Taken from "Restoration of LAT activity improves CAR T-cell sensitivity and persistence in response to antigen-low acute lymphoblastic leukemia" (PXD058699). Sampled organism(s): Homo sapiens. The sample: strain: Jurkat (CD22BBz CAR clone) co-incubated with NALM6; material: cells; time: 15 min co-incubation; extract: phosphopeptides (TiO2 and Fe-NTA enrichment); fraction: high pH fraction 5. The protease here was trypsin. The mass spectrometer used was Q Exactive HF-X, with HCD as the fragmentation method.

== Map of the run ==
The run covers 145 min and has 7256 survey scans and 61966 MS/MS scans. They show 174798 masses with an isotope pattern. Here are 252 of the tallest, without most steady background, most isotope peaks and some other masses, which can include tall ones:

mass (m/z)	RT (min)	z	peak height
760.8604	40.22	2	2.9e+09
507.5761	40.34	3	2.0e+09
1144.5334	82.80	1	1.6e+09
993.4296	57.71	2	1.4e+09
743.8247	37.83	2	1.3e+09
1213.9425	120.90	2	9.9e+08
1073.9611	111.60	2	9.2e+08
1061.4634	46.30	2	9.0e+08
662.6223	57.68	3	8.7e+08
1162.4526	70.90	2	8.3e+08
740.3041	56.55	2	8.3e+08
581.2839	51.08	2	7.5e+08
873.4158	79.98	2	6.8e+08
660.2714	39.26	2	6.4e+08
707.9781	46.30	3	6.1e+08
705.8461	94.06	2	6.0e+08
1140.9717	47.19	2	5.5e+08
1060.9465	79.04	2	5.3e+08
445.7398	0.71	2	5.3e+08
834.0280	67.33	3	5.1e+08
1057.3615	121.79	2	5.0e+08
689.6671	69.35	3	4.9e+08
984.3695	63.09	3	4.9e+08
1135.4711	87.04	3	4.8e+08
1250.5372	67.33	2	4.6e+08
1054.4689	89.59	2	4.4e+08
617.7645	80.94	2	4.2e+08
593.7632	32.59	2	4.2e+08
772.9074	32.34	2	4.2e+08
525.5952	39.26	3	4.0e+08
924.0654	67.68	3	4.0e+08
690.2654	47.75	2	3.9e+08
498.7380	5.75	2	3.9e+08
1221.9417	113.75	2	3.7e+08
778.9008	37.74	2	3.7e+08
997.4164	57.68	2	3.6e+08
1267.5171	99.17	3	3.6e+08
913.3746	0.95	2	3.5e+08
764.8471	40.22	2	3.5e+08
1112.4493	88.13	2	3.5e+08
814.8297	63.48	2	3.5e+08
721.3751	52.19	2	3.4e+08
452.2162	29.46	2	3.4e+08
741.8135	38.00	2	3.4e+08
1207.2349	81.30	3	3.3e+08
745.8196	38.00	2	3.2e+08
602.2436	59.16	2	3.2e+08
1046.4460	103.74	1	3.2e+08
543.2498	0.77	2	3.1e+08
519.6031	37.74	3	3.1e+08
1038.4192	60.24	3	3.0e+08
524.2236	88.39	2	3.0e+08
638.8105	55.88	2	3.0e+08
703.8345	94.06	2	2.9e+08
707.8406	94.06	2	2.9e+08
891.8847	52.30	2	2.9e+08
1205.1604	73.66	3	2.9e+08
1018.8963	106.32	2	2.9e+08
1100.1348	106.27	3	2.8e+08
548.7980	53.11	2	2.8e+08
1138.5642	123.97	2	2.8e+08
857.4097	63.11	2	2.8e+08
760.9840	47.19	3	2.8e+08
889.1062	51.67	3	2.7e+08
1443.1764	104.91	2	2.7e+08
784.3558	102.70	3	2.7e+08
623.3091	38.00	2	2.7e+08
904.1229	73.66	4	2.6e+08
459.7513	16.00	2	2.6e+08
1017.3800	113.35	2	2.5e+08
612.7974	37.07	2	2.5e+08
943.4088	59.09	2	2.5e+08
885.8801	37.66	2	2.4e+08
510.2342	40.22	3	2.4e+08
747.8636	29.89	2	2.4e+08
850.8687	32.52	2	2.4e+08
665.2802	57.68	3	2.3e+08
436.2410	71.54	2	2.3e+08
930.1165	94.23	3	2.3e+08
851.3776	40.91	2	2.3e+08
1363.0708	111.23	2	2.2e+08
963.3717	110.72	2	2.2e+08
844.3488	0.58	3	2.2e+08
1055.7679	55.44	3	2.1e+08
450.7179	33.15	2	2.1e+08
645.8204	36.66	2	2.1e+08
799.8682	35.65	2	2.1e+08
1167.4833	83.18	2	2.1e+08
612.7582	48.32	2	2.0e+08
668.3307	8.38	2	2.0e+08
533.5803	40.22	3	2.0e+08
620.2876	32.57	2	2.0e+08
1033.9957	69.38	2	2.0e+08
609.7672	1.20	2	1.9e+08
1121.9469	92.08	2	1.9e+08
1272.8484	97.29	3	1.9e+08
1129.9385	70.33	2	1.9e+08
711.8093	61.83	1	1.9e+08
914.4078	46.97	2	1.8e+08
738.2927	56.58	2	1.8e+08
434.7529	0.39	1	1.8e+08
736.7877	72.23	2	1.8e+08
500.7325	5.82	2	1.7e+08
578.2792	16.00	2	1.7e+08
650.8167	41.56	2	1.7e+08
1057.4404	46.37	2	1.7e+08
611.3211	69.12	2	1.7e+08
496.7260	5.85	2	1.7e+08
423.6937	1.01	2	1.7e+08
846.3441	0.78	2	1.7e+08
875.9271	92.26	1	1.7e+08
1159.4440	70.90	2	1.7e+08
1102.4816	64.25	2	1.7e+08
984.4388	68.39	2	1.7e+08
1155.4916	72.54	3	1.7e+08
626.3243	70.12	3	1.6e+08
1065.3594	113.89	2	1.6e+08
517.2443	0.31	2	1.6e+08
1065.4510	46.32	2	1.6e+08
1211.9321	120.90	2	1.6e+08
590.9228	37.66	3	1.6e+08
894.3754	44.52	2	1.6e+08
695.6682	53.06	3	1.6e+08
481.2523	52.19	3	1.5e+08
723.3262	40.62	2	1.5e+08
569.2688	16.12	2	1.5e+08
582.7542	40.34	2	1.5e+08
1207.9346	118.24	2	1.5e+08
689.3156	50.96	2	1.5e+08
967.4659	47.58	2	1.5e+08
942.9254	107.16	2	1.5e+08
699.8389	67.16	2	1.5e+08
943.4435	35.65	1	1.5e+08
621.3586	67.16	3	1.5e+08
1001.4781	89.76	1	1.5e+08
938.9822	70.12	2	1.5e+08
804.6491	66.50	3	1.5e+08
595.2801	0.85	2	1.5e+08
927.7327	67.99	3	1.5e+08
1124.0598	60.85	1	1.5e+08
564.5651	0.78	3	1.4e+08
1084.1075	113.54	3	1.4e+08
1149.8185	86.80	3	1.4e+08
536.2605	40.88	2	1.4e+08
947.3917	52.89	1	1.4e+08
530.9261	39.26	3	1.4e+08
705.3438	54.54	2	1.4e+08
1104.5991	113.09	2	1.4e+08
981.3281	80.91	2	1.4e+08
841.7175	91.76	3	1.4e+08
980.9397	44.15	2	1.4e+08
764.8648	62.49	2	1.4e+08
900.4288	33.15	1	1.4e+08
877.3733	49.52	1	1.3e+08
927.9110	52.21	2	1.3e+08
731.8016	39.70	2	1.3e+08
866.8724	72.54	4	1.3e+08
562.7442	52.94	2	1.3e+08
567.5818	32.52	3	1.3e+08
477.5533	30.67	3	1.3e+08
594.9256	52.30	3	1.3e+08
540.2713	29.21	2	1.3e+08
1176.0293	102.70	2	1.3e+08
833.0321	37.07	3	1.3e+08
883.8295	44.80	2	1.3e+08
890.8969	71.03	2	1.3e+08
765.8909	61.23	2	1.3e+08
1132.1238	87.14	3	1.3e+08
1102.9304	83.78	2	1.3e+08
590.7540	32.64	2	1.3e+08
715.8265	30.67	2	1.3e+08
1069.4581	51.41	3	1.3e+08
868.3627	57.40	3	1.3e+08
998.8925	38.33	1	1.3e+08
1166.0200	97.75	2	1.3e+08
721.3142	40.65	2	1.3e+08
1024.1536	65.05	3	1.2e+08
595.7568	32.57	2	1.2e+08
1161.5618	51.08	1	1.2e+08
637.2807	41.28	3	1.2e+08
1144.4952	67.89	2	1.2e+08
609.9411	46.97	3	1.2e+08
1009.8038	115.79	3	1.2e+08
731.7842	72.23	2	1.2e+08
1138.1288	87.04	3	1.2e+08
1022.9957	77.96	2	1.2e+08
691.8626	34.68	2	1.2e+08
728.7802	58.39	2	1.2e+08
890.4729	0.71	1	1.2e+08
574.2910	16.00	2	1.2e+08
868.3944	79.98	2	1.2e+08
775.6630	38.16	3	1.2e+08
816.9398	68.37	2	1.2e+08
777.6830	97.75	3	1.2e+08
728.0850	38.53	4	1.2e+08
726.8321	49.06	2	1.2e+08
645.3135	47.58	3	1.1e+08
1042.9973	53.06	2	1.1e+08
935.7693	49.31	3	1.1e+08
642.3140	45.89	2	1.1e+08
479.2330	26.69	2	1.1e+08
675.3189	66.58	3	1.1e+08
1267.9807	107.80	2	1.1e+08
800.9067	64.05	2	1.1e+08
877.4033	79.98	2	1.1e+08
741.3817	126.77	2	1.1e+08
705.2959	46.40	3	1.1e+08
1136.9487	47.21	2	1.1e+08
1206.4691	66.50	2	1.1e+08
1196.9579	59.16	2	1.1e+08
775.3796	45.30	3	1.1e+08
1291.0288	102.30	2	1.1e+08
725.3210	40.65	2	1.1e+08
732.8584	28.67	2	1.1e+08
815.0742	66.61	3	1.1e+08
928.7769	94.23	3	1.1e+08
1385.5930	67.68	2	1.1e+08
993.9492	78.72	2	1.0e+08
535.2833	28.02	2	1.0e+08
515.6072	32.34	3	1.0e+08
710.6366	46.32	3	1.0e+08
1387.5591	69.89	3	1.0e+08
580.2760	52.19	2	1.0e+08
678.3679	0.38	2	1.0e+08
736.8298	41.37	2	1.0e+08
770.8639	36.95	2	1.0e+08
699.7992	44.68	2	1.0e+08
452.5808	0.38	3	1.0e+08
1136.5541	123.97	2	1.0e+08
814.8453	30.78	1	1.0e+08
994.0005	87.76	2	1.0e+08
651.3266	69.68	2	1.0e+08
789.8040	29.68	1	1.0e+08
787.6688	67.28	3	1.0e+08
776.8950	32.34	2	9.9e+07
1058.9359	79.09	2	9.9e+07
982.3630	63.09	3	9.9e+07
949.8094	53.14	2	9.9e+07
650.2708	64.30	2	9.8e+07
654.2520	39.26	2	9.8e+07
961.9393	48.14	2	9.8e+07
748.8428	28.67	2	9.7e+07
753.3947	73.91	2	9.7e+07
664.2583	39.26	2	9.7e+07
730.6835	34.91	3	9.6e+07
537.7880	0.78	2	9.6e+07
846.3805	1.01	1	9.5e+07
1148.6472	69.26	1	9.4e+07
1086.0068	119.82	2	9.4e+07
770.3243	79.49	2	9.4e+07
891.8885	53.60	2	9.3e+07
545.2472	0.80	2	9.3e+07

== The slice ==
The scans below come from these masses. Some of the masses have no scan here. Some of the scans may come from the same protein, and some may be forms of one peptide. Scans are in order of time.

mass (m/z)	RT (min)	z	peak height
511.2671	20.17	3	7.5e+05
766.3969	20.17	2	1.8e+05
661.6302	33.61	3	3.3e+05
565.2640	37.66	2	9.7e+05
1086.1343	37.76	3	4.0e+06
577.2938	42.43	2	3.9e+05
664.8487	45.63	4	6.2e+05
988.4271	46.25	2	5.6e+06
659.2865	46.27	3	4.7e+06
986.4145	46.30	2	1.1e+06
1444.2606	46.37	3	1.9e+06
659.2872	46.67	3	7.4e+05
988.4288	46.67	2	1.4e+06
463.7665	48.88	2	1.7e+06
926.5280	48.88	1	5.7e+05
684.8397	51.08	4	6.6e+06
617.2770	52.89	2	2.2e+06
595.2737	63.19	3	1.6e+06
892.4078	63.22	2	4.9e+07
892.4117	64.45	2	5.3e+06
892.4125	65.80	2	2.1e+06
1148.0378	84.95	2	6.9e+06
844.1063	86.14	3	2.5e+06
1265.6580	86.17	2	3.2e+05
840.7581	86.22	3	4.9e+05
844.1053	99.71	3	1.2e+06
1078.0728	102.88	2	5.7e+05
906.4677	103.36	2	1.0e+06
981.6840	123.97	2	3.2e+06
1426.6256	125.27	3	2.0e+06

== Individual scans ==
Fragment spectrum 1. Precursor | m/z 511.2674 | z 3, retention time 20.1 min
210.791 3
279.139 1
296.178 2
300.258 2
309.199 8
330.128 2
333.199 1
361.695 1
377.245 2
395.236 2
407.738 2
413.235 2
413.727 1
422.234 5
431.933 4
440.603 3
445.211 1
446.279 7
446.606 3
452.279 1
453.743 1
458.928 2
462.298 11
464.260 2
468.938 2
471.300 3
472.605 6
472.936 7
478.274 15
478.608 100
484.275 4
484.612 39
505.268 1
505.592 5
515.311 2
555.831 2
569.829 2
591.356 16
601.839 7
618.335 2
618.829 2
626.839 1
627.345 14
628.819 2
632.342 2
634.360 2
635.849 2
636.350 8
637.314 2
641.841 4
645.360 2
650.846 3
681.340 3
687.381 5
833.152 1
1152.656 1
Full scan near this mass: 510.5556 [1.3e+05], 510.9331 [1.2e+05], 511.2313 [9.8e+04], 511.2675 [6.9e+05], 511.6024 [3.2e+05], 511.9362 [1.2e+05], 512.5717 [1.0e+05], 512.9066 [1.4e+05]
Peptide call: R(+6.02)S(+79.97)FSSQR(+6.02)PVVDR(+6.02)
Confidence: good, 95%
Assignments: 395.236 y(3); 591.356 y(5); 296.178 y(5)^2; 377.245 y(6)^2; 601.839 y(10)^2; 330.128 b(2); 279.139 y(2)-NH3; 636.350 y(11)-H3PO4^2; 681.340 b(6)-H3PO4; 422.234 b(7)-H3PO4^2; 569.829 b(10)-H3PO4^2; 627.345 b(11)-H3PO4^2; 478.608 p-H3PO4^3; 505.268 p-H2O^3; 505.592 p-NH3^3

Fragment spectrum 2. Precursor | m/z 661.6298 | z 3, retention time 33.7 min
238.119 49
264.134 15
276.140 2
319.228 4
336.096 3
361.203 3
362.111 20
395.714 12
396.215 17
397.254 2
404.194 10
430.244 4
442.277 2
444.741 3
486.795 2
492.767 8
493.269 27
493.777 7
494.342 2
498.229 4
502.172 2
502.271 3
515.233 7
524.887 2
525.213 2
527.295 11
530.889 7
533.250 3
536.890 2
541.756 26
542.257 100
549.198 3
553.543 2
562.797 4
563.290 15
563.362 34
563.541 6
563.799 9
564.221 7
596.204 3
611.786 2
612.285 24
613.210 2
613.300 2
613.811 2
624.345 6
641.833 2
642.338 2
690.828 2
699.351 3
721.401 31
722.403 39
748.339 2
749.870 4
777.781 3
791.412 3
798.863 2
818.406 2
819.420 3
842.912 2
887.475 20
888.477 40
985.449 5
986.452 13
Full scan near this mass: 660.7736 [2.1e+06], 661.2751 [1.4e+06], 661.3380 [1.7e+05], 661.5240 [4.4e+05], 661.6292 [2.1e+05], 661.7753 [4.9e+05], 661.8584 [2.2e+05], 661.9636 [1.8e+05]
Peptide call: EAWTDGR(+6.02)QSTESET(+79.97)PAK(+4.03)
Confidence: speculative, 30%
Close rivals: EAWTDGR(+6.02)QSTES(+79.97)ETPAK(+4.03) (speculative, 30%); EAWTDGR(+6.02)QS(+79.97)TESETPAK(+4.03) (speculative, 10%); EAWTDGR(+6.02)QST(+79.97)ESETPAK(+4.03) (speculative, 10%)
Assignments (best match): 319.228 y(3); 690.828 y(12)^2; 748.339 y(13)^2; 798.863 y(14)^2; 641.833 y(12)-H3PO4^2; 699.351 y(13)-H3PO4^2; 749.870 y(14)-H3PO4^2; 842.912 y(15)-H3PO4^2; 642.338 y(12)-H3PO4^2 isotope

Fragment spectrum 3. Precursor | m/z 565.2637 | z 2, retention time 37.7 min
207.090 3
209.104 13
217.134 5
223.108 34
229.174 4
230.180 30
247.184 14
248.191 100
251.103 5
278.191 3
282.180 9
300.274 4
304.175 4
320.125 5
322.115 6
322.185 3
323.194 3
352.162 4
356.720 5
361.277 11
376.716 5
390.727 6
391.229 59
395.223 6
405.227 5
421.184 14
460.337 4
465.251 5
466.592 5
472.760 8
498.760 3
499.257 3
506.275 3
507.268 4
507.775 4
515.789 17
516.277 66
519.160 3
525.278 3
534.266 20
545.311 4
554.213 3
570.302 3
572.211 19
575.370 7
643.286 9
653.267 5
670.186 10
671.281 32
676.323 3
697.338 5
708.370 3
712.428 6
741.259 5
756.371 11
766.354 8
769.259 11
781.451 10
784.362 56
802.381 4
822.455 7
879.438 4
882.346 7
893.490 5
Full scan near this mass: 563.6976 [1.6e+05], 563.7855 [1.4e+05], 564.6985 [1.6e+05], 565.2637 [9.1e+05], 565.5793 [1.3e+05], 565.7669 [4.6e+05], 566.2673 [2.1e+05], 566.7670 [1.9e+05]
Peptide call: SYS(+79.97)HDVLPK(+4.03)
Confidence: firm, 99%
Assignments: 248.191 y(2); 361.277 y(3); 460.337 y(4); 575.370 y(5); 712.428 y(6); 356.720 y(6)^2; 879.438 y(7); 251.103 b(2); 670.186 b(5); 769.259 b(6); 882.346 b(7); 230.180 y(2)-H2O; 781.451 y(7)-H3PO4; 391.229 y(7)-H3PO4^2; 472.760 y(8)-H3PO4^2; 320.125 b(3)-H3PO4; 572.211 b(5)-H3PO4; 671.281 b(6)-H3PO4; 784.362 b(7)-H3PO4; 223.108 a(2); 741.259 a(6); 516.277 p-H3PO4^2; 352.162 int. HDV; 519.160 int. S(+79.97)HDV

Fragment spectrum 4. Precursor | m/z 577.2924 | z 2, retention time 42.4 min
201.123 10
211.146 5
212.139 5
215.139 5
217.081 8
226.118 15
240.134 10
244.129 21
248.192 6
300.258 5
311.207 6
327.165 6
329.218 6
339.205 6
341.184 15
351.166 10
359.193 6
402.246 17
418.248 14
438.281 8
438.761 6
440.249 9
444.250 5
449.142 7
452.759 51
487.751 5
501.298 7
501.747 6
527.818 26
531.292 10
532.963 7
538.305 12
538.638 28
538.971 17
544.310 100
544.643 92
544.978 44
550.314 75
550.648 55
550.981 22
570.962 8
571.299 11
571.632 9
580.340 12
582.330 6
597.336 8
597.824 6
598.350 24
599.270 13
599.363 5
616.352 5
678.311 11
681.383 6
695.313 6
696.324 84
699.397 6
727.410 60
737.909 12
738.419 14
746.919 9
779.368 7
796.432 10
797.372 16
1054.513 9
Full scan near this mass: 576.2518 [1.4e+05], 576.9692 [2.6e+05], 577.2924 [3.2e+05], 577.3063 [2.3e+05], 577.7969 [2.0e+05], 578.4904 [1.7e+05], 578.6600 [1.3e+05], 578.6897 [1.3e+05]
Peptide call: VGSLTPPSS(+79.97)PK(+4.03)
Confidence: good, 85%
Close rivals: VGSLTPPS(+79.97)SPK(+4.03) (speculative, 15%)
Assignments (best match): 248.192 y(2); 599.270 y(5); 696.324 y(6); 797.372 y(7); 1054.513 y(10); 244.129 b(3); 501.298 y(5)-H3PO4; 598.350 y(6)-H3PO4; 678.311 y(6)-H2O; 699.397 y(7)-H3PO4; 779.368 y(7)-H2O; 226.118 b(3)-H2O; 339.205 b(4)-H2O; 440.249 b(5)-H2O; 359.193 int. GSLT; 449.142 int. PPSS(+79.97)

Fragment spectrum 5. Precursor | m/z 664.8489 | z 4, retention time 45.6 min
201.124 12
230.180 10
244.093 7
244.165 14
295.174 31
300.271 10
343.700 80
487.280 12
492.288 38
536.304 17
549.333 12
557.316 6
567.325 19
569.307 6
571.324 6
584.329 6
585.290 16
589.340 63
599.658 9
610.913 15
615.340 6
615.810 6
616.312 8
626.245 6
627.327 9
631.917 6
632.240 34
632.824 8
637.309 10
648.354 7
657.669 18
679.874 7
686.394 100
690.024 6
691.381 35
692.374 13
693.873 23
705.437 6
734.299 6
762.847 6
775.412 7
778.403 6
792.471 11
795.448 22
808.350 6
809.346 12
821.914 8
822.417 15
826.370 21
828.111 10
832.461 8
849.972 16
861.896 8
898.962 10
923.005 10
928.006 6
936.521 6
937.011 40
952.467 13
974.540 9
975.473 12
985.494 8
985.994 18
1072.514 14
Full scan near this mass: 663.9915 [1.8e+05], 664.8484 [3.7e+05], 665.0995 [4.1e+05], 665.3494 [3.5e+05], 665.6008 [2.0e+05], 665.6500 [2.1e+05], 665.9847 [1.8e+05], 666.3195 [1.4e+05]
Peptide call: SS(+79.97)PK(+4.03)TPPR(+6.02)R(+6.02)PVPVADC(+57.02)EPPPVDR(+6.02)
Confidence: tentative, 50%
Close rivals: SSPK(+4.03)T(+79.97)PPR(+6.02)R(+6.02)PVPVADC(+57.02)EPPPVDR(+6.02) (speculative, 30%); S(+79.97)SPK(+4.03)TPPR(+6.02)R(+6.02)PVPVADC(+57.02)EPPPVDR(+6.02) (speculative, 10%)
Assignments (best match): 492.288 y(4); 589.340 y(5); 295.174 y(5)^2; 686.394 y(6); 343.700 y(6)^2; 975.473 y(8); 691.381 y(18)^3; 985.994 b(17)^2; 657.669 b(17)^3; 690.024 b(18)^3; 571.324 y(5)-H2O; 487.280 b(5)-H3PO4; 584.329 b(6)-H3PO4; 792.471 b(15)-H3PO4^2; 832.461 b(15)-H2O^2; 937.011 b(17)-H3PO4^2; 230.180 int. PK(+4.03)

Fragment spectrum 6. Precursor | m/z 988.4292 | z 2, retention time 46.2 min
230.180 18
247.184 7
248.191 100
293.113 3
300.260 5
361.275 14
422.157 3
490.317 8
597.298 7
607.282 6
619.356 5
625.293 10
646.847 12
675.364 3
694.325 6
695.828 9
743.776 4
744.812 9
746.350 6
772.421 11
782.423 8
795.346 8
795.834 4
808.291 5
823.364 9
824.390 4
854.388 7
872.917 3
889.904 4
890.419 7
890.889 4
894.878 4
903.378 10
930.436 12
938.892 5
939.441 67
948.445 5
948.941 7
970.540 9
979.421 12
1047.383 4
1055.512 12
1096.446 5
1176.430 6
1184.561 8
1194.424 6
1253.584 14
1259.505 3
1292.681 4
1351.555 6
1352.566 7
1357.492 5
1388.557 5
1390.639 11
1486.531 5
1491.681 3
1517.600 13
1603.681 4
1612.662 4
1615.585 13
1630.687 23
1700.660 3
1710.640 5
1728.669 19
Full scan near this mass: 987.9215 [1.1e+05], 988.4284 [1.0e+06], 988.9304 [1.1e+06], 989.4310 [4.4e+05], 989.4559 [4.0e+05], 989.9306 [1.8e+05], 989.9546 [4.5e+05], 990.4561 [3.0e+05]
Peptide call: VASETHS(+79.97)EGSEYEELPK(+4.03)
Confidence: firm, 99%
Assignments: 248.191 y(2); 361.275 y(3); 490.317 y(4); 619.356 y(5); 782.423 y(6); 1055.512 y(9); 1184.561 y(10); 1351.555 y(11); 744.812 y(12)^2; 795.346 y(13)^2; 903.378 y(15)^2; 938.892 y(16)^2; 625.293 b(6); 1194.424 b(11); 1357.492 b(12); 1486.531 b(13); 743.776 b(13)^2; 1615.585 b(14); 808.291 b(14)^2; 1728.669 b(15); 230.180 y(2)-H2O; 1253.584 y(11)-H3PO4; 1390.639 y(12)-H3PO4; 695.828 y(12)-H3PO4^2; 1491.681 y(13)-H3PO4; 746.350 y(13)-H3PO4^2; 854.388 y(15)-H3PO4^2; 889.904 y(16)-H3PO4^2; 607.282 b(6)-H2O; 694.325 b(7)-H3PO4; 823.364 b(8)-H3PO4; 1047.383 b(10)-H2O; 1096.446 b(11)-H3PO4; 1176.430 b(11)-H2O; 1259.505 b(12)-H3PO4; 1388.557 b(13)-H3PO4; 1517.600 b(14)-H3PO4; 1630.687 b(15)-H3PO4; 1710.640 b(15)-H2O; 597.298 a(6); 1700.660 a(15); 939.441 p-H3PO4^2; 979.421 p-H2O^2; 293.113 int. EY; 422.157 int. EYE; 1352.566 y(11) isotope

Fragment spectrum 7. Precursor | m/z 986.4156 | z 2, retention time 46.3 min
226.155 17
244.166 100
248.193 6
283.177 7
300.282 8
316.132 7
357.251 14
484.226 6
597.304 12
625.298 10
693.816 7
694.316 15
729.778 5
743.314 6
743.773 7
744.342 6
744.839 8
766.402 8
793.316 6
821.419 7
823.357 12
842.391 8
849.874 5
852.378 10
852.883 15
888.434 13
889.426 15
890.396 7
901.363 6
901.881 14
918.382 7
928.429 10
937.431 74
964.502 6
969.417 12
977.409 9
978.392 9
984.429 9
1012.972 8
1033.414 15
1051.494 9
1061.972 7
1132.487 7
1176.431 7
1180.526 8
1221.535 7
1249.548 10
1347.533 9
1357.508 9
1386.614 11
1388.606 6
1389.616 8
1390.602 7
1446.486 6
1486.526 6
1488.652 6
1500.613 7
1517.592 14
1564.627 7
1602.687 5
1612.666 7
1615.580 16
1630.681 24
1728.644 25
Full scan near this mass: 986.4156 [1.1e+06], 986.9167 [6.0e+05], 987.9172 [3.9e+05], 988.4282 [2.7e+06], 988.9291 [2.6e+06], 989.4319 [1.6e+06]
Compared with scan 6, this peptide measures about 4.03 Da lighter. The peaks in common include scan 6's b(6), b(12), b(13), b(13)^2, b(14) and b(15). Shifted by that mass: scan 6's y(2) to 244.166, y(3) to 357.251, y(9) to 1051.494, y(10) to 1180.526, y(11) to 1347.533.
Peptide call: VASETHS(+79.97)EGSEYEELPK
Confidence: firm, 98%
Assignments: 244.166 y(2); 357.251 y(3); 1051.494 y(9); 1180.526 y(10); 1347.533 y(11); 793.316 y(13)^2; 901.363 y(15)^2; 625.298 b(6); 1357.508 b(12); 1486.526 b(13); 743.773 b(13)^2; 1615.580 b(14); 1728.644 b(15); 226.155 y(2)-H2O; 889.426 y(7)-H2O; 1249.548 y(11)-H3PO4; 1386.614 y(12)-H3PO4; 693.816 y(12)-H3PO4^2; 744.342 y(13)-H3PO4^2; 852.378 y(15)-H3PO4^2; 694.316 b(7)-H3PO4; 823.357 b(8)-H3PO4; 1176.431 b(11)-H2O; 1517.592 b(14)-H3PO4; 1630.681 b(15)-H3PO4; 597.304 a(6); 937.431 p-H3PO4^2; 977.409 p-H2O^2; 744.839 y(13)-H3PO4^2 isotope; 852.883 y(15)-H3PO4^2 isotope

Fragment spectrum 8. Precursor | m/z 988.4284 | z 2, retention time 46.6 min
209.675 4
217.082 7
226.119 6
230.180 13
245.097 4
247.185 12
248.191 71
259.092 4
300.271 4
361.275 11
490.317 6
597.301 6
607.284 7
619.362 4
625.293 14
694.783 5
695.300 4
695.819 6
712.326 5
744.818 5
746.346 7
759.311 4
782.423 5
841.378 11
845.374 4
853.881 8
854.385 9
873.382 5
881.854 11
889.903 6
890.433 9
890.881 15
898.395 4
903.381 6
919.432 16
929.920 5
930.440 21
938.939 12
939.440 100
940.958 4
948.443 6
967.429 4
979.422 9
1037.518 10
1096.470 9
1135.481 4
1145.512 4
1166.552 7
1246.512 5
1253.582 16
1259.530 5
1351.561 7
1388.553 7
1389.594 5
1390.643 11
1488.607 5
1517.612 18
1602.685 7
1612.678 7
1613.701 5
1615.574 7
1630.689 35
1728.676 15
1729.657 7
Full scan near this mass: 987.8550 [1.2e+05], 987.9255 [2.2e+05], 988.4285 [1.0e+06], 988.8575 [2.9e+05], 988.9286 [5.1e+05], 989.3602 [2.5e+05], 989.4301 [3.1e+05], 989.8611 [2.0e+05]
The same precursor as scan 6 and at about the same time. A modification may sit on another residue here, which would move the fragments between the two sites. Recurring here: scan 6's y(2), y(3), y(4), y(5), y(6), y(11), y(12)^2 and y(15)^2.
Peptide call: VASETHSEGS(+79.97)EYEELPK(+4.03)
Confidence: firm, 99%
Assignments: 248.191 y(2); 361.275 y(3); 490.317 y(4); 619.362 y(5); 782.423 y(6); 1135.481 y(9); 1351.561 y(11); 1488.607 y(12); 744.818 y(12)^2; 903.381 y(15)^2; 625.293 b(6); 712.326 b(7); 841.378 b(8); 898.395 b(9); 1615.574 b(14); 1728.676 b(15); 230.180 y(2)-H2O; 1037.518 y(9)-H3PO4; 1166.552 y(10)-H3PO4; 1246.512 y(10)-H2O; 1253.582 y(11)-H3PO4; 1390.643 y(12)-H3PO4; 695.819 y(12)-H3PO4^2; 746.346 y(13)-H3PO4^2; 854.385 y(15)-H3PO4^2; 889.903 y(16)-H3PO4^2; 607.284 b(6)-H2O; 967.429 b(10)-H3PO4; 1096.470 b(11)-H3PO4; 1259.530 b(12)-H3PO4; 1388.553 b(13)-H3PO4; 694.783 b(13)-H3PO4^2; 1517.612 b(14)-H3PO4; 759.311 b(14)-H3PO4^2; 1630.689 b(15)-H3PO4; 597.301 a(6); 939.440 p-H3PO4^2; 979.422 p-H2O^2; 217.082 int. SE; 259.092 int. EE

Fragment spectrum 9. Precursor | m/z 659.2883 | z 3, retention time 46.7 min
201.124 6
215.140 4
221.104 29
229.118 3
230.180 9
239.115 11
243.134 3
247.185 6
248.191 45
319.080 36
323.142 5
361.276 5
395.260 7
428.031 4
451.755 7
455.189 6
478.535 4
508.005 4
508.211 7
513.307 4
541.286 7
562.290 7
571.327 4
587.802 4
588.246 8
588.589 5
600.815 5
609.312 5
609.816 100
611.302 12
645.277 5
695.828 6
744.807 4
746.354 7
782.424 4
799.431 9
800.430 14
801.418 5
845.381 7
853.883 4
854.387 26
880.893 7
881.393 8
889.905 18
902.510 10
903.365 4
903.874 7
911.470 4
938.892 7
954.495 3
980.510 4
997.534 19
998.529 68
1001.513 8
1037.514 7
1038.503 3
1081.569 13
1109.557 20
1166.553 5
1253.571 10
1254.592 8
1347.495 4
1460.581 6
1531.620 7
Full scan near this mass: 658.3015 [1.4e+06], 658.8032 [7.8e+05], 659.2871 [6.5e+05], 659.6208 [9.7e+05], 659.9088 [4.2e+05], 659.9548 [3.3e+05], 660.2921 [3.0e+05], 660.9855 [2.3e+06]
Same neutral mass as scan 6, at another charge and at about the same time. A modification may sit on another residue here, which would move the fragments between the two sites. Recurring here: that scan's y(2), y(3), y(6), y(12)^2, y(15)^2 and y(16)^2.
Peptide call: VASETHSEGS(+79.97)EYEELPK(+4.03)
Confidence: fair, 70%
Close rivals: VASETHS(+79.97)EGSEYEELPK(+4.03) (speculative, 30%)
Assignments (best match): 248.191 y(2); 361.276 y(3); 782.424 y(6); 911.470 y(7); 744.807 y(12)^2; 903.365 y(15)^2; 938.892 y(16)^2; 230.180 y(2)-H2O; 1037.514 y(9)-H3PO4; 1166.553 y(10)-H3PO4; 1253.571 y(11)-H3PO4; 695.828 y(12)-H3PO4^2; 746.354 y(13)-H3PO4^2; 854.387 y(15)-H3PO4^2; 889.905 y(16)-H3PO4^2; 455.189 int. SETH; 903.874 y(15)^2 isotope

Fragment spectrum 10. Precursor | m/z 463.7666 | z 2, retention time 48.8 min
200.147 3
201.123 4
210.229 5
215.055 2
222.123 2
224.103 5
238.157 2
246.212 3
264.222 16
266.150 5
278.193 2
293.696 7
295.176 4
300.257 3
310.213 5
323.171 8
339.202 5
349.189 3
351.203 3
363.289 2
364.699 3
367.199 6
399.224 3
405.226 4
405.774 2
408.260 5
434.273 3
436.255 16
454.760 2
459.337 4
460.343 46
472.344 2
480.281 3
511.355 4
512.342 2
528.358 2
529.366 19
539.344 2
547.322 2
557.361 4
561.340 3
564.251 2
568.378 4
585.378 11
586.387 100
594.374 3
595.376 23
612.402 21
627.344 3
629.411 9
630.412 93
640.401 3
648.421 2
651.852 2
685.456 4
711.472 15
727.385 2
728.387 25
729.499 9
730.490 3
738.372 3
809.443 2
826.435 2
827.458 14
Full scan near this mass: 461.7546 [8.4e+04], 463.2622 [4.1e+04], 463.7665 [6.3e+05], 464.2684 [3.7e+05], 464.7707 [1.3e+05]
Peptide call: VVTS(+79.97)PVLK(+4.03)
Confidence: firm, 99%
Assignments: 264.222 y(2); 363.289 y(3); 460.343 y(4); 627.344 y(5); 728.387 y(6); 364.699 y(6)^2; 827.458 y(7); 246.212 y(2)-H2O; 529.366 y(5)-H3PO4; 630.412 y(6)-H3PO4; 809.443 y(7)-H2O; 405.226 y(7)-H2O^2; 454.760 p-H2O^2; 310.213 int. PVL

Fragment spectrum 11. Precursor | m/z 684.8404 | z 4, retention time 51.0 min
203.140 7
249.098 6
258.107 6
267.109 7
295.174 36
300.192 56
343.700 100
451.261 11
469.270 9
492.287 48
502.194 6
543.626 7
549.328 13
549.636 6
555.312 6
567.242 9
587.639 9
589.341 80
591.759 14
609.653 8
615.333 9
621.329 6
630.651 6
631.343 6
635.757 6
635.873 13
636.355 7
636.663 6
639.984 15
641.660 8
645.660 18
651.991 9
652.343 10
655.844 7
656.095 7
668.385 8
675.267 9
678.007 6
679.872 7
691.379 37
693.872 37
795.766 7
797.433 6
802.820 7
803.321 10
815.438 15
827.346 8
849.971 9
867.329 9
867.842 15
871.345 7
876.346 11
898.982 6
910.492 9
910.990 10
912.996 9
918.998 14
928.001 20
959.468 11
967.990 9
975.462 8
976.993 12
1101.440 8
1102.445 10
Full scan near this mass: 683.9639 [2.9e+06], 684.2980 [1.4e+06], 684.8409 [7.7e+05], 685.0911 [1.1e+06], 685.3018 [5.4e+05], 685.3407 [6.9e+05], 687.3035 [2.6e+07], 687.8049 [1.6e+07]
Peptide call: SS(+79.97)PK(+4.03)T(+79.97)PPR(+6.02)R(+6.02)PVPVADC(+57.02)EPPPVDR(+6.02)
Confidence: tentative, 45%
Close rivals: S(+79.97)S(+79.97)PK(+4.03)TPPR(+6.02)R(+6.02)PVPVADC(+57.02)EPPPVDR(+6.02) (speculative, 25%); S(+79.97)SPK(+4.03)T(+79.97)PPR(+6.02)R(+6.02)PVPVADC(+57.02)EPPPVDR(+6.02) (speculative, 15%)
Assignments (best match): 492.287 y(4); 589.341 y(5); 295.174 y(5)^2; 343.700 y(6)^2; 815.438 y(7); 975.462 y(8); 691.379 y(18)^3; 621.329 y(21)^4; 668.385 y(6)-H2O; 797.433 y(7)-H2O; 567.242 b(5)-H3PO4; 976.993 b(17)-H3PO4^2

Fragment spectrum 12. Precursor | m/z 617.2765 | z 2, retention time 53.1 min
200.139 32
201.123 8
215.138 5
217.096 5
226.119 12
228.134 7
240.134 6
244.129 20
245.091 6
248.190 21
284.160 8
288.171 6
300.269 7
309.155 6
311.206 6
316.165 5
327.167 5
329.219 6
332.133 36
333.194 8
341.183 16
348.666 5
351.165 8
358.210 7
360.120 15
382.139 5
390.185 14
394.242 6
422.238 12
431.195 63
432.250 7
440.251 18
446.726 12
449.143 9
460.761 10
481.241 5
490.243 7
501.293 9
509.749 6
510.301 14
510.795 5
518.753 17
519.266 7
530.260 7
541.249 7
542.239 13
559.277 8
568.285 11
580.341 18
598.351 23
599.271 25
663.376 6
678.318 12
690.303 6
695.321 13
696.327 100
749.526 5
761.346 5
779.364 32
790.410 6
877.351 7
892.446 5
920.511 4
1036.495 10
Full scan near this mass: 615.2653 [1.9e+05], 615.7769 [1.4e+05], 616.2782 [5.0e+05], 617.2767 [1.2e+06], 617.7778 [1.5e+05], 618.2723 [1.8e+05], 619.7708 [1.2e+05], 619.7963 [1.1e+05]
Against scan 4, the neutral mass is about 79.97 Da heavier. Shared peaks include that scan's b(3), y(2), y(5) and y(6).
Peptide call: VGSLT(+79.97)PPSS(+79.97)PK(+4.03)
Confidence: good, 90%
Close rivals: VGSLT(+79.97)PPS(+79.97)SPK(+4.03) (speculative, 10%)
Assignments (best match): 248.190 y(2); 599.271 y(5); 696.327 y(6); 348.666 y(6)^2; 244.129 b(3); 501.293 y(5)-H3PO4; 598.351 y(6)-H3PO4; 678.318 y(6)-H2O; 779.364 y(7)-H3PO4; 390.185 y(7)-H3PO4^2; 892.446 y(8)-H3PO4; 446.726 y(8)-H3PO4^2; 490.243 y(9)-H3PO4^2; 1036.495 y(10)-H3PO4; 518.753 y(10)-H3PO4^2; 226.119 b(3)-H2O; 440.251 b(5)-H3PO4; 568.285 p-H3PO4^2; 201.123 int. SL; 382.139 int. SLT(+79.97); 449.143 int. PPSS(+79.97)

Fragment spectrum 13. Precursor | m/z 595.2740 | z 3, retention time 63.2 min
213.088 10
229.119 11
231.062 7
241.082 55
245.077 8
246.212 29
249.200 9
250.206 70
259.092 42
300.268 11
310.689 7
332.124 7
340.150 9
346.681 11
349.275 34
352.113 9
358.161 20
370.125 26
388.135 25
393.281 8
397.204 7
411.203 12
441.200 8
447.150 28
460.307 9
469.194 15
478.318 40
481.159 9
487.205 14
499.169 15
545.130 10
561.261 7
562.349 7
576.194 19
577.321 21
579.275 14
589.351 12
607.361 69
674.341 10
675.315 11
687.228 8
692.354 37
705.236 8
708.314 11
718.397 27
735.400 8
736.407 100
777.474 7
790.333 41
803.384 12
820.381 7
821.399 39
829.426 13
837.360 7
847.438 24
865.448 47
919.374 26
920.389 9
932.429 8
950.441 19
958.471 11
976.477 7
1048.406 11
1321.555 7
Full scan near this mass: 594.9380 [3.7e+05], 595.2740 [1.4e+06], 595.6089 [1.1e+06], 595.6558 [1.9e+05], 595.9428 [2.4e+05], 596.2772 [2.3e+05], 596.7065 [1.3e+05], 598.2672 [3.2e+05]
Peptide call: LK(+4.03)FS(+79.97)DDEEEEEVVK(+4.03)
Confidence: firm, 99%
Assignments: 250.206 y(2); 349.275 y(3); 478.318 y(4); 607.361 y(5); 736.407 y(6); 865.448 y(7); 246.212 b(2); 393.281 b(3); 790.333 b(6); 919.374 b(7); 460.307 y(4)-H2O; 589.351 y(5)-H2O; 718.397 y(6)-H2O; 847.438 y(7)-H2O; 976.477 y(8)-H2O; 692.354 b(6)-H3PO4; 346.681 b(6)-H3PO4^2; 821.399 b(7)-H3PO4; 411.203 b(7)-H3PO4^2; 950.441 b(8)-H3PO4; 229.119 int. EV; 231.062 int. DD; 241.082 int. EE-H2O; 245.077 int. DE; 259.092 int. EE; 340.150 int. EEV-H2O; 358.161 int. EEV; 370.125 int. EEE-H2O; 388.135 int. EEE; 487.205 int. EEEV; 545.130 int. FS(+79.97)DD

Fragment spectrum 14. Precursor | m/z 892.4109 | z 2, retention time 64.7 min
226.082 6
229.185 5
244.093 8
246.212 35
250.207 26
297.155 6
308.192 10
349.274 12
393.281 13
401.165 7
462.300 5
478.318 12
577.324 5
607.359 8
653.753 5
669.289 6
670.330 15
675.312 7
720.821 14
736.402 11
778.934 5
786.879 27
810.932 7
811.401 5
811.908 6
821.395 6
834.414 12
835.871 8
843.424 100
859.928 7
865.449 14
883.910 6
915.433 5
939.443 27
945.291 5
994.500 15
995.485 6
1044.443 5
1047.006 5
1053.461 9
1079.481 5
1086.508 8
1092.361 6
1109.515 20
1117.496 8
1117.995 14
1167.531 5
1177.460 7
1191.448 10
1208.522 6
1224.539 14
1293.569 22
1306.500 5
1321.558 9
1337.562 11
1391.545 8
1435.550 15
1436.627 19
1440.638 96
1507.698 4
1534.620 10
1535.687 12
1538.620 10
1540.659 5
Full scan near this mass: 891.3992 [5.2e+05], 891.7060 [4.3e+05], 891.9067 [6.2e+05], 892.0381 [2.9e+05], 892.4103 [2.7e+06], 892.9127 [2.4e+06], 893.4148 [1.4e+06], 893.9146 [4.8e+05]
Same neutral mass as scan 13, at another charge. The peaks in common include scan 13's b(2), b(3), y(2), y(3), y(4), y(5), y(6) and y(7).
Peptide call: LK(+4.03)FS(+79.97)DDEEEEEVVK(+4.03)
Confidence: firm, 99%
Assignments: 250.207 y(2); 349.274 y(3); 478.318 y(4); 607.359 y(5); 736.402 y(6); 865.449 y(7); 994.500 y(8); 1109.515 y(9); 1224.539 y(10); 1391.545 y(11); 1538.620 y(12); 835.871 y(13)^2; 246.212 b(2); 393.281 b(3); 675.312 b(5); 1177.460 b(9); 1306.500 b(10); 653.753 b(10)^2; 1435.550 b(11); 1534.620 b(12); 1293.569 y(11)-H3PO4; 1440.638 y(12)-H3PO4; 720.821 y(12)-H3PO4^2; 786.879 y(13)-H3PO4^2; 229.185 b(2)-NH3; 462.300 b(4)-H3PO4; 577.324 b(5)-H3PO4; 821.395 b(7)-H3PO4; 1079.481 b(9)-H3PO4; 1208.522 b(10)-H3PO4; 1337.562 b(11)-H3PO4; 669.289 b(11)-H3PO4^2; 1436.627 b(12)-H3PO4; 1535.687 b(13)-H3PO4; 843.424 p-H3PO4^2; 883.910 p-NH3^2

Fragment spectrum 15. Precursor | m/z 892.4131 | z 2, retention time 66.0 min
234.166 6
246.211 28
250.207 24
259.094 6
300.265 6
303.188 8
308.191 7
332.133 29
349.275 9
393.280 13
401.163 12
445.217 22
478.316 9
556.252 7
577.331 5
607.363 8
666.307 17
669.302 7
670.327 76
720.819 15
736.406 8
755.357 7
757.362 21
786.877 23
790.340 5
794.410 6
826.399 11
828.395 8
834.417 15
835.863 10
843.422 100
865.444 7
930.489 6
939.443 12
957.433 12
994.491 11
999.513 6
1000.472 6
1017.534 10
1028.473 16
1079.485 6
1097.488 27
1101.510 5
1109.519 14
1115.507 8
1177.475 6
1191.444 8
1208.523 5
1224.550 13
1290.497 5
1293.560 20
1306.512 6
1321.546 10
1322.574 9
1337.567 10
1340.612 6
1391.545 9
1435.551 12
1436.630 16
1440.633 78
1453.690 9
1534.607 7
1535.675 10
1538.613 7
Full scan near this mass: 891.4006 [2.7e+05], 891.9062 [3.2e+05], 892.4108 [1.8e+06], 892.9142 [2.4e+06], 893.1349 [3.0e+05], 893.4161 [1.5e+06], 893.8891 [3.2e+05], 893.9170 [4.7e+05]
Same precursor as scan 14. Shared peaks include that scan's y(6), y(7), y(8), y(9), y(10), y(11), y(12) and y(13)^2.
Peptide call: LK(+4.03)FS(+79.97)DDEEEEEVVK(+4.03)
Confidence: firm, 99%
Assignments: 250.207 y(2); 349.275 y(3); 478.316 y(4); 607.363 y(5); 736.406 y(6); 865.444 y(7); 994.491 y(8); 1109.519 y(9); 1224.550 y(10); 1391.545 y(11); 1538.613 y(12); 835.863 y(13)^2; 246.211 b(2); 393.280 b(3); 790.340 b(6); 1177.475 b(9); 1306.512 b(10); 1435.551 b(11); 1534.607 b(12); 1293.560 y(11)-H3PO4; 1440.633 y(12)-H3PO4; 720.819 y(12)-H3PO4^2; 786.877 y(13)-H3PO4^2; 577.331 b(5)-H3PO4; 1079.485 b(9)-H3PO4; 1208.523 b(10)-H3PO4; 1337.567 b(11)-H3PO4; 1436.630 b(12)-H3PO4; 843.422 p-H3PO4^2; 259.094 int. EE

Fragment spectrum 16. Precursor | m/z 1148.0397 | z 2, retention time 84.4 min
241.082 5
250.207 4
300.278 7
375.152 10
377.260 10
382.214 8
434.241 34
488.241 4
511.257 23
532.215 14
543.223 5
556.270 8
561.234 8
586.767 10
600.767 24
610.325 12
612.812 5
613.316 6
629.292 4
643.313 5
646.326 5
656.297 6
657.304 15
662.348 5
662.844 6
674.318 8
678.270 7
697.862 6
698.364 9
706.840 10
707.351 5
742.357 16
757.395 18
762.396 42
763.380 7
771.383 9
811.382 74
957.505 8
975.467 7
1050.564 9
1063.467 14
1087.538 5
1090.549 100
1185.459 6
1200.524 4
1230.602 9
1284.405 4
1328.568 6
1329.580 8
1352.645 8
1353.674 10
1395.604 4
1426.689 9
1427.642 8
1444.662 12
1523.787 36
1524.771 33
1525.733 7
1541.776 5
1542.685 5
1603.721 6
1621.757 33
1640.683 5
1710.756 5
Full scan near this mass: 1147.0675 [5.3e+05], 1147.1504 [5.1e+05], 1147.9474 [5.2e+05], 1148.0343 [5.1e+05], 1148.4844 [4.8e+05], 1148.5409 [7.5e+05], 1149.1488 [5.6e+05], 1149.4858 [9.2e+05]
Peptide call: ISSEAWPPVGT(+79.97)PPSSESEPVR(+6.02)
Confidence: good, 85%
Assignments: 377.260 y(3); 1090.549 y(10); 1328.568 y(12); 1427.642 y(13); 1621.757 y(15); 811.382 y(15)^2; 488.241 b(5); 674.318 b(6); 975.467 y(9)-H2O; 1230.602 y(12)-H3PO4; 1523.787 y(15)-H3PO4; 1603.721 y(15)-H2O; 762.396 y(15)-H3PO4^2; 656.297 b(6)-H2O; 375.152 int. SSEA; 532.215 int. PPVGT(+79.97); 1329.580 y(12) isotope

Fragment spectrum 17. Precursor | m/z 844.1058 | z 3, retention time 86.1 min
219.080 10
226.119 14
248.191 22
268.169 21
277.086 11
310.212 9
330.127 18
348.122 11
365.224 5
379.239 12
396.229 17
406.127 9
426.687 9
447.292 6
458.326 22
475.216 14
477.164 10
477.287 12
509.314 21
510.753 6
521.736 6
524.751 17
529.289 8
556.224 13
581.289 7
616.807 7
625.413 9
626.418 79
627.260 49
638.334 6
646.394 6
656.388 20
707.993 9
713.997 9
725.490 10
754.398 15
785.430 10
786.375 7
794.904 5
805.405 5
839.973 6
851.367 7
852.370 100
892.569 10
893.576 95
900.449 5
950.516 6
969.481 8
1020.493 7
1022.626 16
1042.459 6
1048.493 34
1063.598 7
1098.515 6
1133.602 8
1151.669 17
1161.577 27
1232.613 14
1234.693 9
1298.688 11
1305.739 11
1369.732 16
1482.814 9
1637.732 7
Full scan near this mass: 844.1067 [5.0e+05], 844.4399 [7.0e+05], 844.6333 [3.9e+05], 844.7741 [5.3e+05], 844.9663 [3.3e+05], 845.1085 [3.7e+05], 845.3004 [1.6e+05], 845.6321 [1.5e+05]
Peptide call: R(+6.02)S(+79.97)PEAPQPVIAM(+15.99)EEPAVPAPLPK(+4.03)
Confidence: firm, 99%
Assignments: 248.191 y(2); 458.326 y(4); 626.418 y(6); 725.490 y(7); 893.576 y(9); 447.292 y(9)^2; 1022.626 y(10); 1151.669 y(11); 1298.688 y(12); 1369.732 y(13); 1482.814 y(14); 839.973 y(16)^2; 330.127 b(2); 556.224 b(4); 627.260 b(5); 852.370 b(7); 426.687 b(7)^2; 475.216 b(8)^2; 1048.493 b(9); 524.751 b(9)^2; 1161.577 b(10); 581.289 b(10)^2; 1232.613 b(11); 616.807 b(11)^2; 1637.732 b(14); 1234.693 y(12)-CH4SO; 1305.739 y(13)-CH4SO; 754.398 b(7)-H3PO4; 950.516 b(9)-H3PO4; 1063.598 b(10)-H3PO4; 1020.493 a(9); 219.080 int. AM(+15.99); 226.119 int. PQ; 277.086 int. M(+15.99)E; 310.212 int. PVI; 348.122 int. AM(+15.99)E; 406.127 int. M(+15.99)EE; 477.164 int. AM(+15.99)EE

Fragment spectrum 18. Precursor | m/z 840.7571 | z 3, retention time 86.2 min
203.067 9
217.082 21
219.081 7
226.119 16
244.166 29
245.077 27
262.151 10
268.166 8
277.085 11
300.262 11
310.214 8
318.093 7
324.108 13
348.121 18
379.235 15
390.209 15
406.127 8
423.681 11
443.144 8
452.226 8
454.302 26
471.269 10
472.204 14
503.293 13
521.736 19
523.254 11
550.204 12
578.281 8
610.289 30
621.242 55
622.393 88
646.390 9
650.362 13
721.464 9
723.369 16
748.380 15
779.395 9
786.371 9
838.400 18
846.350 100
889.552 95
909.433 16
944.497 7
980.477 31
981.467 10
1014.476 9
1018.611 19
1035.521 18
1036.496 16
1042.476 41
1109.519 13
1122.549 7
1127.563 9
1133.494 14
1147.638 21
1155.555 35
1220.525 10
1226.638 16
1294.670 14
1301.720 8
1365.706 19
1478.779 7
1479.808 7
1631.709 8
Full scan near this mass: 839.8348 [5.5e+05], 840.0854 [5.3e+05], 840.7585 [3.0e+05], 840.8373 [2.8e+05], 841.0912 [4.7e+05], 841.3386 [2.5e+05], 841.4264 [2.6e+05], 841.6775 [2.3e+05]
Peptide call: RS(+79.97)PEAPQPVIAM(+15.99)EEPAVPAPLPK
Confidence: firm, 99%
Assignments: 244.166 y(2); 454.302 y(4); 622.393 y(6); 721.464 y(7); 889.552 y(9); 1147.638 y(11); 1294.670 y(12); 1365.706 y(13); 1478.779 y(14); 324.108 b(2); 550.204 b(4); 621.242 b(5); 846.350 b(7); 423.681 b(7)^2; 472.204 b(8)^2; 1042.476 b(9); 521.736 b(9)^2; 1155.555 b(10); 578.281 b(10)^2; 1631.709 b(14); 452.226 b(4)-H3PO4; 523.254 b(5)-H3PO4; 748.380 b(7)-H3PO4; 944.497 b(9)-H3PO4; 1014.476 a(9); 1127.563 a(10); 219.081 int. AM(+15.99); 226.119 int. PQ; 268.166 int. PAV; 277.085 int. M(+15.99)E; 310.214 int. PVI; 348.121 int. AM(+15.99)E; 379.235 int. PAPL; 406.127 int. M(+15.99)EE

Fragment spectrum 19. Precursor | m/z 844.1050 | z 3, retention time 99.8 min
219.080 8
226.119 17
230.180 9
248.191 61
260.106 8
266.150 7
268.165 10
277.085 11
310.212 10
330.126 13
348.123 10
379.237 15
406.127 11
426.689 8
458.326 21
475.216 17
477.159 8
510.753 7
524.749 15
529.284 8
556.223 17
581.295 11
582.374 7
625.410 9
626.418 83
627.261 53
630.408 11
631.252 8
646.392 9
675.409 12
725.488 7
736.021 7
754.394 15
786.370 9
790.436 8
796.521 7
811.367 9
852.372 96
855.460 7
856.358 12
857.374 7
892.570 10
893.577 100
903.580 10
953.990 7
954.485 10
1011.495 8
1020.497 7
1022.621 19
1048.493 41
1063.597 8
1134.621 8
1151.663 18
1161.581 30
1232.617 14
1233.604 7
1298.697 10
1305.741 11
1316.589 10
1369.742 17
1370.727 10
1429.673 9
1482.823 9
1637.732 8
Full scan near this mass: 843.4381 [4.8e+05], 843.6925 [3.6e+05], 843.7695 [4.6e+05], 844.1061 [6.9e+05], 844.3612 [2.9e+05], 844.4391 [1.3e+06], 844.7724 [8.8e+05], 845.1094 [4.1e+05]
Same precursor as scan 17, but 14 min later. Shared peaks include that scan's y(6), y(7), y(9), y(10), y(11), y(12), y(13) and y(14).
Peptide call: R(+6.02)S(+79.97)PEAPQPVIAM(+15.99)EEPAVPAPLPK(+4.03)
Confidence: firm, 99%
Assignments: 248.191 y(2); 458.326 y(4); 626.418 y(6); 725.488 y(7); 796.521 y(8); 893.577 y(9); 1022.621 y(10); 1151.663 y(11); 1298.697 y(12); 1369.742 y(13); 1482.823 y(14); 330.126 b(2); 556.223 b(4); 627.261 b(5); 852.372 b(7); 426.689 b(7)^2; 475.216 b(8)^2; 1048.493 b(9); 524.749 b(9)^2; 1161.581 b(10); 581.295 b(10)^2; 1232.617 b(11); 1637.732 b(14); 230.180 y(2)-H2O; 1305.741 y(13)-CH4SO; 529.284 b(5)-H3PO4; 754.394 b(7)-H3PO4; 1063.597 b(10)-H3PO4; 1020.497 a(9); 219.080 int. AM(+15.99); 226.119 int. PQ; 266.150 int. PAP; 268.165 int. PAV; 277.085 int. M(+15.99)E; 310.212 int. PVI; 348.123 int. AM(+15.99)E; 379.237 int. PAPL; 406.127 int. M(+15.99)EE

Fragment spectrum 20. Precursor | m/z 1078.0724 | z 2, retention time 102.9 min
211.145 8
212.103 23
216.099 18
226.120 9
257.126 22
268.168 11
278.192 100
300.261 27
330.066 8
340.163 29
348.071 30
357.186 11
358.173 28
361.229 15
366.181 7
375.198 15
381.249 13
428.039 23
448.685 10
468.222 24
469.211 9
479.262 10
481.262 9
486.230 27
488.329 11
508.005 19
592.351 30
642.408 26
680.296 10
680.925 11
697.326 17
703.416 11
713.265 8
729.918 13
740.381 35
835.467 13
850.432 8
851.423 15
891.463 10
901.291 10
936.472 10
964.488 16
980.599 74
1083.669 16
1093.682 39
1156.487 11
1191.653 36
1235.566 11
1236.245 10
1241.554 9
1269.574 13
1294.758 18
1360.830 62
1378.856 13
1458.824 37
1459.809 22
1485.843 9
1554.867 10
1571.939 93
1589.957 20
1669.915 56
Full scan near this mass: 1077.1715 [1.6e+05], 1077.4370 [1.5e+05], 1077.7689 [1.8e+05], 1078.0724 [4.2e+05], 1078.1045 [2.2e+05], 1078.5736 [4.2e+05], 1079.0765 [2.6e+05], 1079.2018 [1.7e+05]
Peptide call: AGQTQPNPGILPIQPALT(+79.97)PR(+6.02)
Confidence: good, 90%
Assignments: 278.192 y(2); 740.381 y(6); 1191.653 y(10); 1458.824 y(13); 729.918 y(13)^2; 1669.915 y(15); 835.467 y(15)^2; 257.126 b(3); 358.173 b(4); 486.230 b(5); 697.326 b(7); 964.488 b(10); 361.229 y(3)-H3PO4; 642.408 y(6)-H3PO4; 850.432 y(7)-H2O; 851.423 y(7)-NH3; 980.599 y(9)-H3PO4; 1093.682 y(10)-H3PO4; 1360.830 y(13)-H3PO4; 680.925 y(13)-H3PO4^2; 1554.867 y(14)-H2O; 1571.939 y(15)-H3PO4; 340.163 b(4)-H2O; 468.222 b(5)-H2O; 469.211 b(5)-NH3; 680.296 b(7)-NH3; 211.145 int. LP; 212.103 int. PN; 226.120 int. QP; 268.168 int. PGI; 381.249 int. PGIL; 479.262 int. PNPGI; 592.351 int. PNPGIL

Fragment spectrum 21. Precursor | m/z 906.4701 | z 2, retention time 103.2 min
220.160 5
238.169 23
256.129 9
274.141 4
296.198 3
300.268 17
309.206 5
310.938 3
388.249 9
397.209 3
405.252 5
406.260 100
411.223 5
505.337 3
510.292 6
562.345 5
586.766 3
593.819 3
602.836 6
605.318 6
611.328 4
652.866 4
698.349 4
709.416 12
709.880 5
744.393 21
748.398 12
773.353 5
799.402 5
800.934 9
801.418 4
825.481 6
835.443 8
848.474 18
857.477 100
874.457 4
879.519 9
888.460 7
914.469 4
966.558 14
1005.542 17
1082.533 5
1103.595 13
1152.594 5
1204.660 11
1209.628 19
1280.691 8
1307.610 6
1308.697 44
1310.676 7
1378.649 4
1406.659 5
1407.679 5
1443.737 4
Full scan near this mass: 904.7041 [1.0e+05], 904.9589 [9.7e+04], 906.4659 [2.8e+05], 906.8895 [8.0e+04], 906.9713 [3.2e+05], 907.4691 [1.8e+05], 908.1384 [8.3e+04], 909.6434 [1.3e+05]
Peptide call: ILS(+79.97)DVTHSAVFGVPASK(+4.03)
Confidence: firm, 99%
Assignments: 238.169 y(2); 309.206 y(3); 406.260 y(4); 505.337 y(5); 562.345 y(6); 709.416 y(7); 879.519 y(9); 966.558 y(10); 1103.595 y(11); 1204.660 y(12); 602.836 y(12)^2; 709.880 y(14)^2; 1307.610 b(12); 1406.659 b(13); 220.160 y(2)-H2O; 388.249 y(4)-H2O; 593.819 y(12)-H2O^2; 744.393 y(15)-H3PO4^2; 800.934 y(16)-H3PO4^2; 296.198 b(3)-H3PO4; 411.223 b(4)-H3PO4; 510.292 b(5)-H3PO4; 611.328 b(6)-H3PO4; 748.398 b(7)-H3PO4; 835.443 b(8)-H3PO4; 1005.542 b(10)-H3PO4; 1152.594 b(11)-H3PO4; 1209.628 b(12)-H3PO4; 605.318 b(12)-H3PO4^2; 1308.697 b(13)-H3PO4; 857.477 p-H3PO4^2; 256.129 int. PAS

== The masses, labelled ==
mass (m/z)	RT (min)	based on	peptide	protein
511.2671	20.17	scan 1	R(+6.02)S(+79.97)FSSQR(+6.02)PVVDR(+6.02)	PRRC2B
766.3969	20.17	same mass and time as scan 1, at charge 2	R(+6.02)S(+79.97)FSSQR(+6.02)PVVDR(+6.02)	PRRC2B
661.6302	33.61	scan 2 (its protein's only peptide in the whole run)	EAWTDGR(+6.02)QSTESET(+79.97)PAK(+4.03) (site uncertain)	GAB1 (rests on one peptide)
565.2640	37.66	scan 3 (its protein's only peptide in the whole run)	SYS(+79.97)HDVLPK(+4.03)	GAB1 (rests on one peptide)
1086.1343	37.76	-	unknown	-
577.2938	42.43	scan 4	VGSLTPPSS(+79.97)PK(+4.03) (site uncertain)	AAK1
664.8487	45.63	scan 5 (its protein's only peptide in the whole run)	SS(+79.97)PK(+4.03)TPPR(+6.02)R(+6.02)PVPVADC(+57.02)EPPPVDR(+6.02) (site uncertain)	GAB1 (rests on one peptide)
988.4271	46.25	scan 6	VASETHS(+79.97)EGSEYEELPK(+4.03)	PRRC2B
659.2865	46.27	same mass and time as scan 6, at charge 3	VASETHS(+79.97)EGSEYEELPK(+4.03)	PRRC2B
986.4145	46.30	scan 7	VASETHS(+79.97)EGSEYEELPK	PRRC2B
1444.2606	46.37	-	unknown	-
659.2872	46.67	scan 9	VASETHSEGS(+79.97)EYEELPK(+4.03) (site uncertain)	PRRC2B
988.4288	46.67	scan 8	VASETHSEGS(+79.97)EYEELPK(+4.03)	PRRC2B
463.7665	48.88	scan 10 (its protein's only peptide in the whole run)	VVTS(+79.97)PVLK(+4.03)	SPIDR (rests on one peptide)
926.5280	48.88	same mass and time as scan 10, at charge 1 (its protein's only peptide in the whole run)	VVTS(+79.97)PVLK(+4.03)	SPIDR (rests on one peptide)
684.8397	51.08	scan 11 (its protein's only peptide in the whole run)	SS(+79.97)PK(+4.03)T(+79.97)PPR(+6.02)R(+6.02)PVPVADC(+57.02)EPPPVDR(+6.02) (site uncertain)	GAB1 (rests on one peptide)
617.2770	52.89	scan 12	VGSLT(+79.97)PPSS(+79.97)PK(+4.03) (site uncertain)	AAK1
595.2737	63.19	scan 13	LK(+4.03)FS(+79.97)DDEEEEEVVK(+4.03)	PRRC2B
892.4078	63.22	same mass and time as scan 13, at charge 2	LK(+4.03)FS(+79.97)DDEEEEEVVK(+4.03)	PRRC2B
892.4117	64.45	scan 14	LK(+4.03)FS(+79.97)DDEEEEEVVK(+4.03)	PRRC2B
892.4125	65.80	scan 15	LK(+4.03)FS(+79.97)DDEEEEEVVK(+4.03)	PRRC2B
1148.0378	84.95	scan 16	ISSEAWPPVGT(+79.97)PPSSESEPVR(+6.02)	HCLS1
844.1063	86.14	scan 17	R(+6.02)S(+79.97)PEAPQPVIAM(+15.99)EEPAVPAPLPK(+4.03)	HCLS1
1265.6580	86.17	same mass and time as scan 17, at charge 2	R(+6.02)S(+79.97)PEAPQPVIAM(+15.99)EEPAVPAPLPK(+4.03)	HCLS1
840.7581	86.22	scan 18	RS(+79.97)PEAPQPVIAM(+15.99)EEPAVPAPLPK	HCLS1
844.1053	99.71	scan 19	R(+6.02)S(+79.97)PEAPQPVIAM(+15.99)EEPAVPAPLPK(+4.03)	HCLS1
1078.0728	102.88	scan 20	AGQTQPNPGILPIQPALT(+79.97)PR(+6.02)	AAK1
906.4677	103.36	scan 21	ILS(+79.97)DVTHSAVFGVPASK(+4.03)	AAK1
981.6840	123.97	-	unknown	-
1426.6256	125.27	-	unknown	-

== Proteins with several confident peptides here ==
- Scans 1, 6, 7, 8, 9, 13, 14 and 15: 3 peptides of Protein PRRC2B (PRRC2B, Q5JSZ5). These scans cover residues 385-398, 1130-1146 and 1419-1430 of its 2229 residues.
- Scans 2, 3, 5 and 11: 3 peptides of GRB2-associated-binding protein 1 (GAB1, Q13480). These scans cover residues 264-272, 499-521 and 675-691 of its 694 residues.
- Scans 4, 12, 20 and 21: 3 peptides of AP2-associated protein kinase 1 (AAK1, Q2M2I8). These scans cover residues 372-391, 616-626 and 635-651 of its 961 residues.
- Scans 16, 17, 18 and 19: 2 peptides of Hematopoietic lineage cell-specific protein (HCLS1, P14317). These scans cover residues 274-296 and 298-318 of its 486 residues.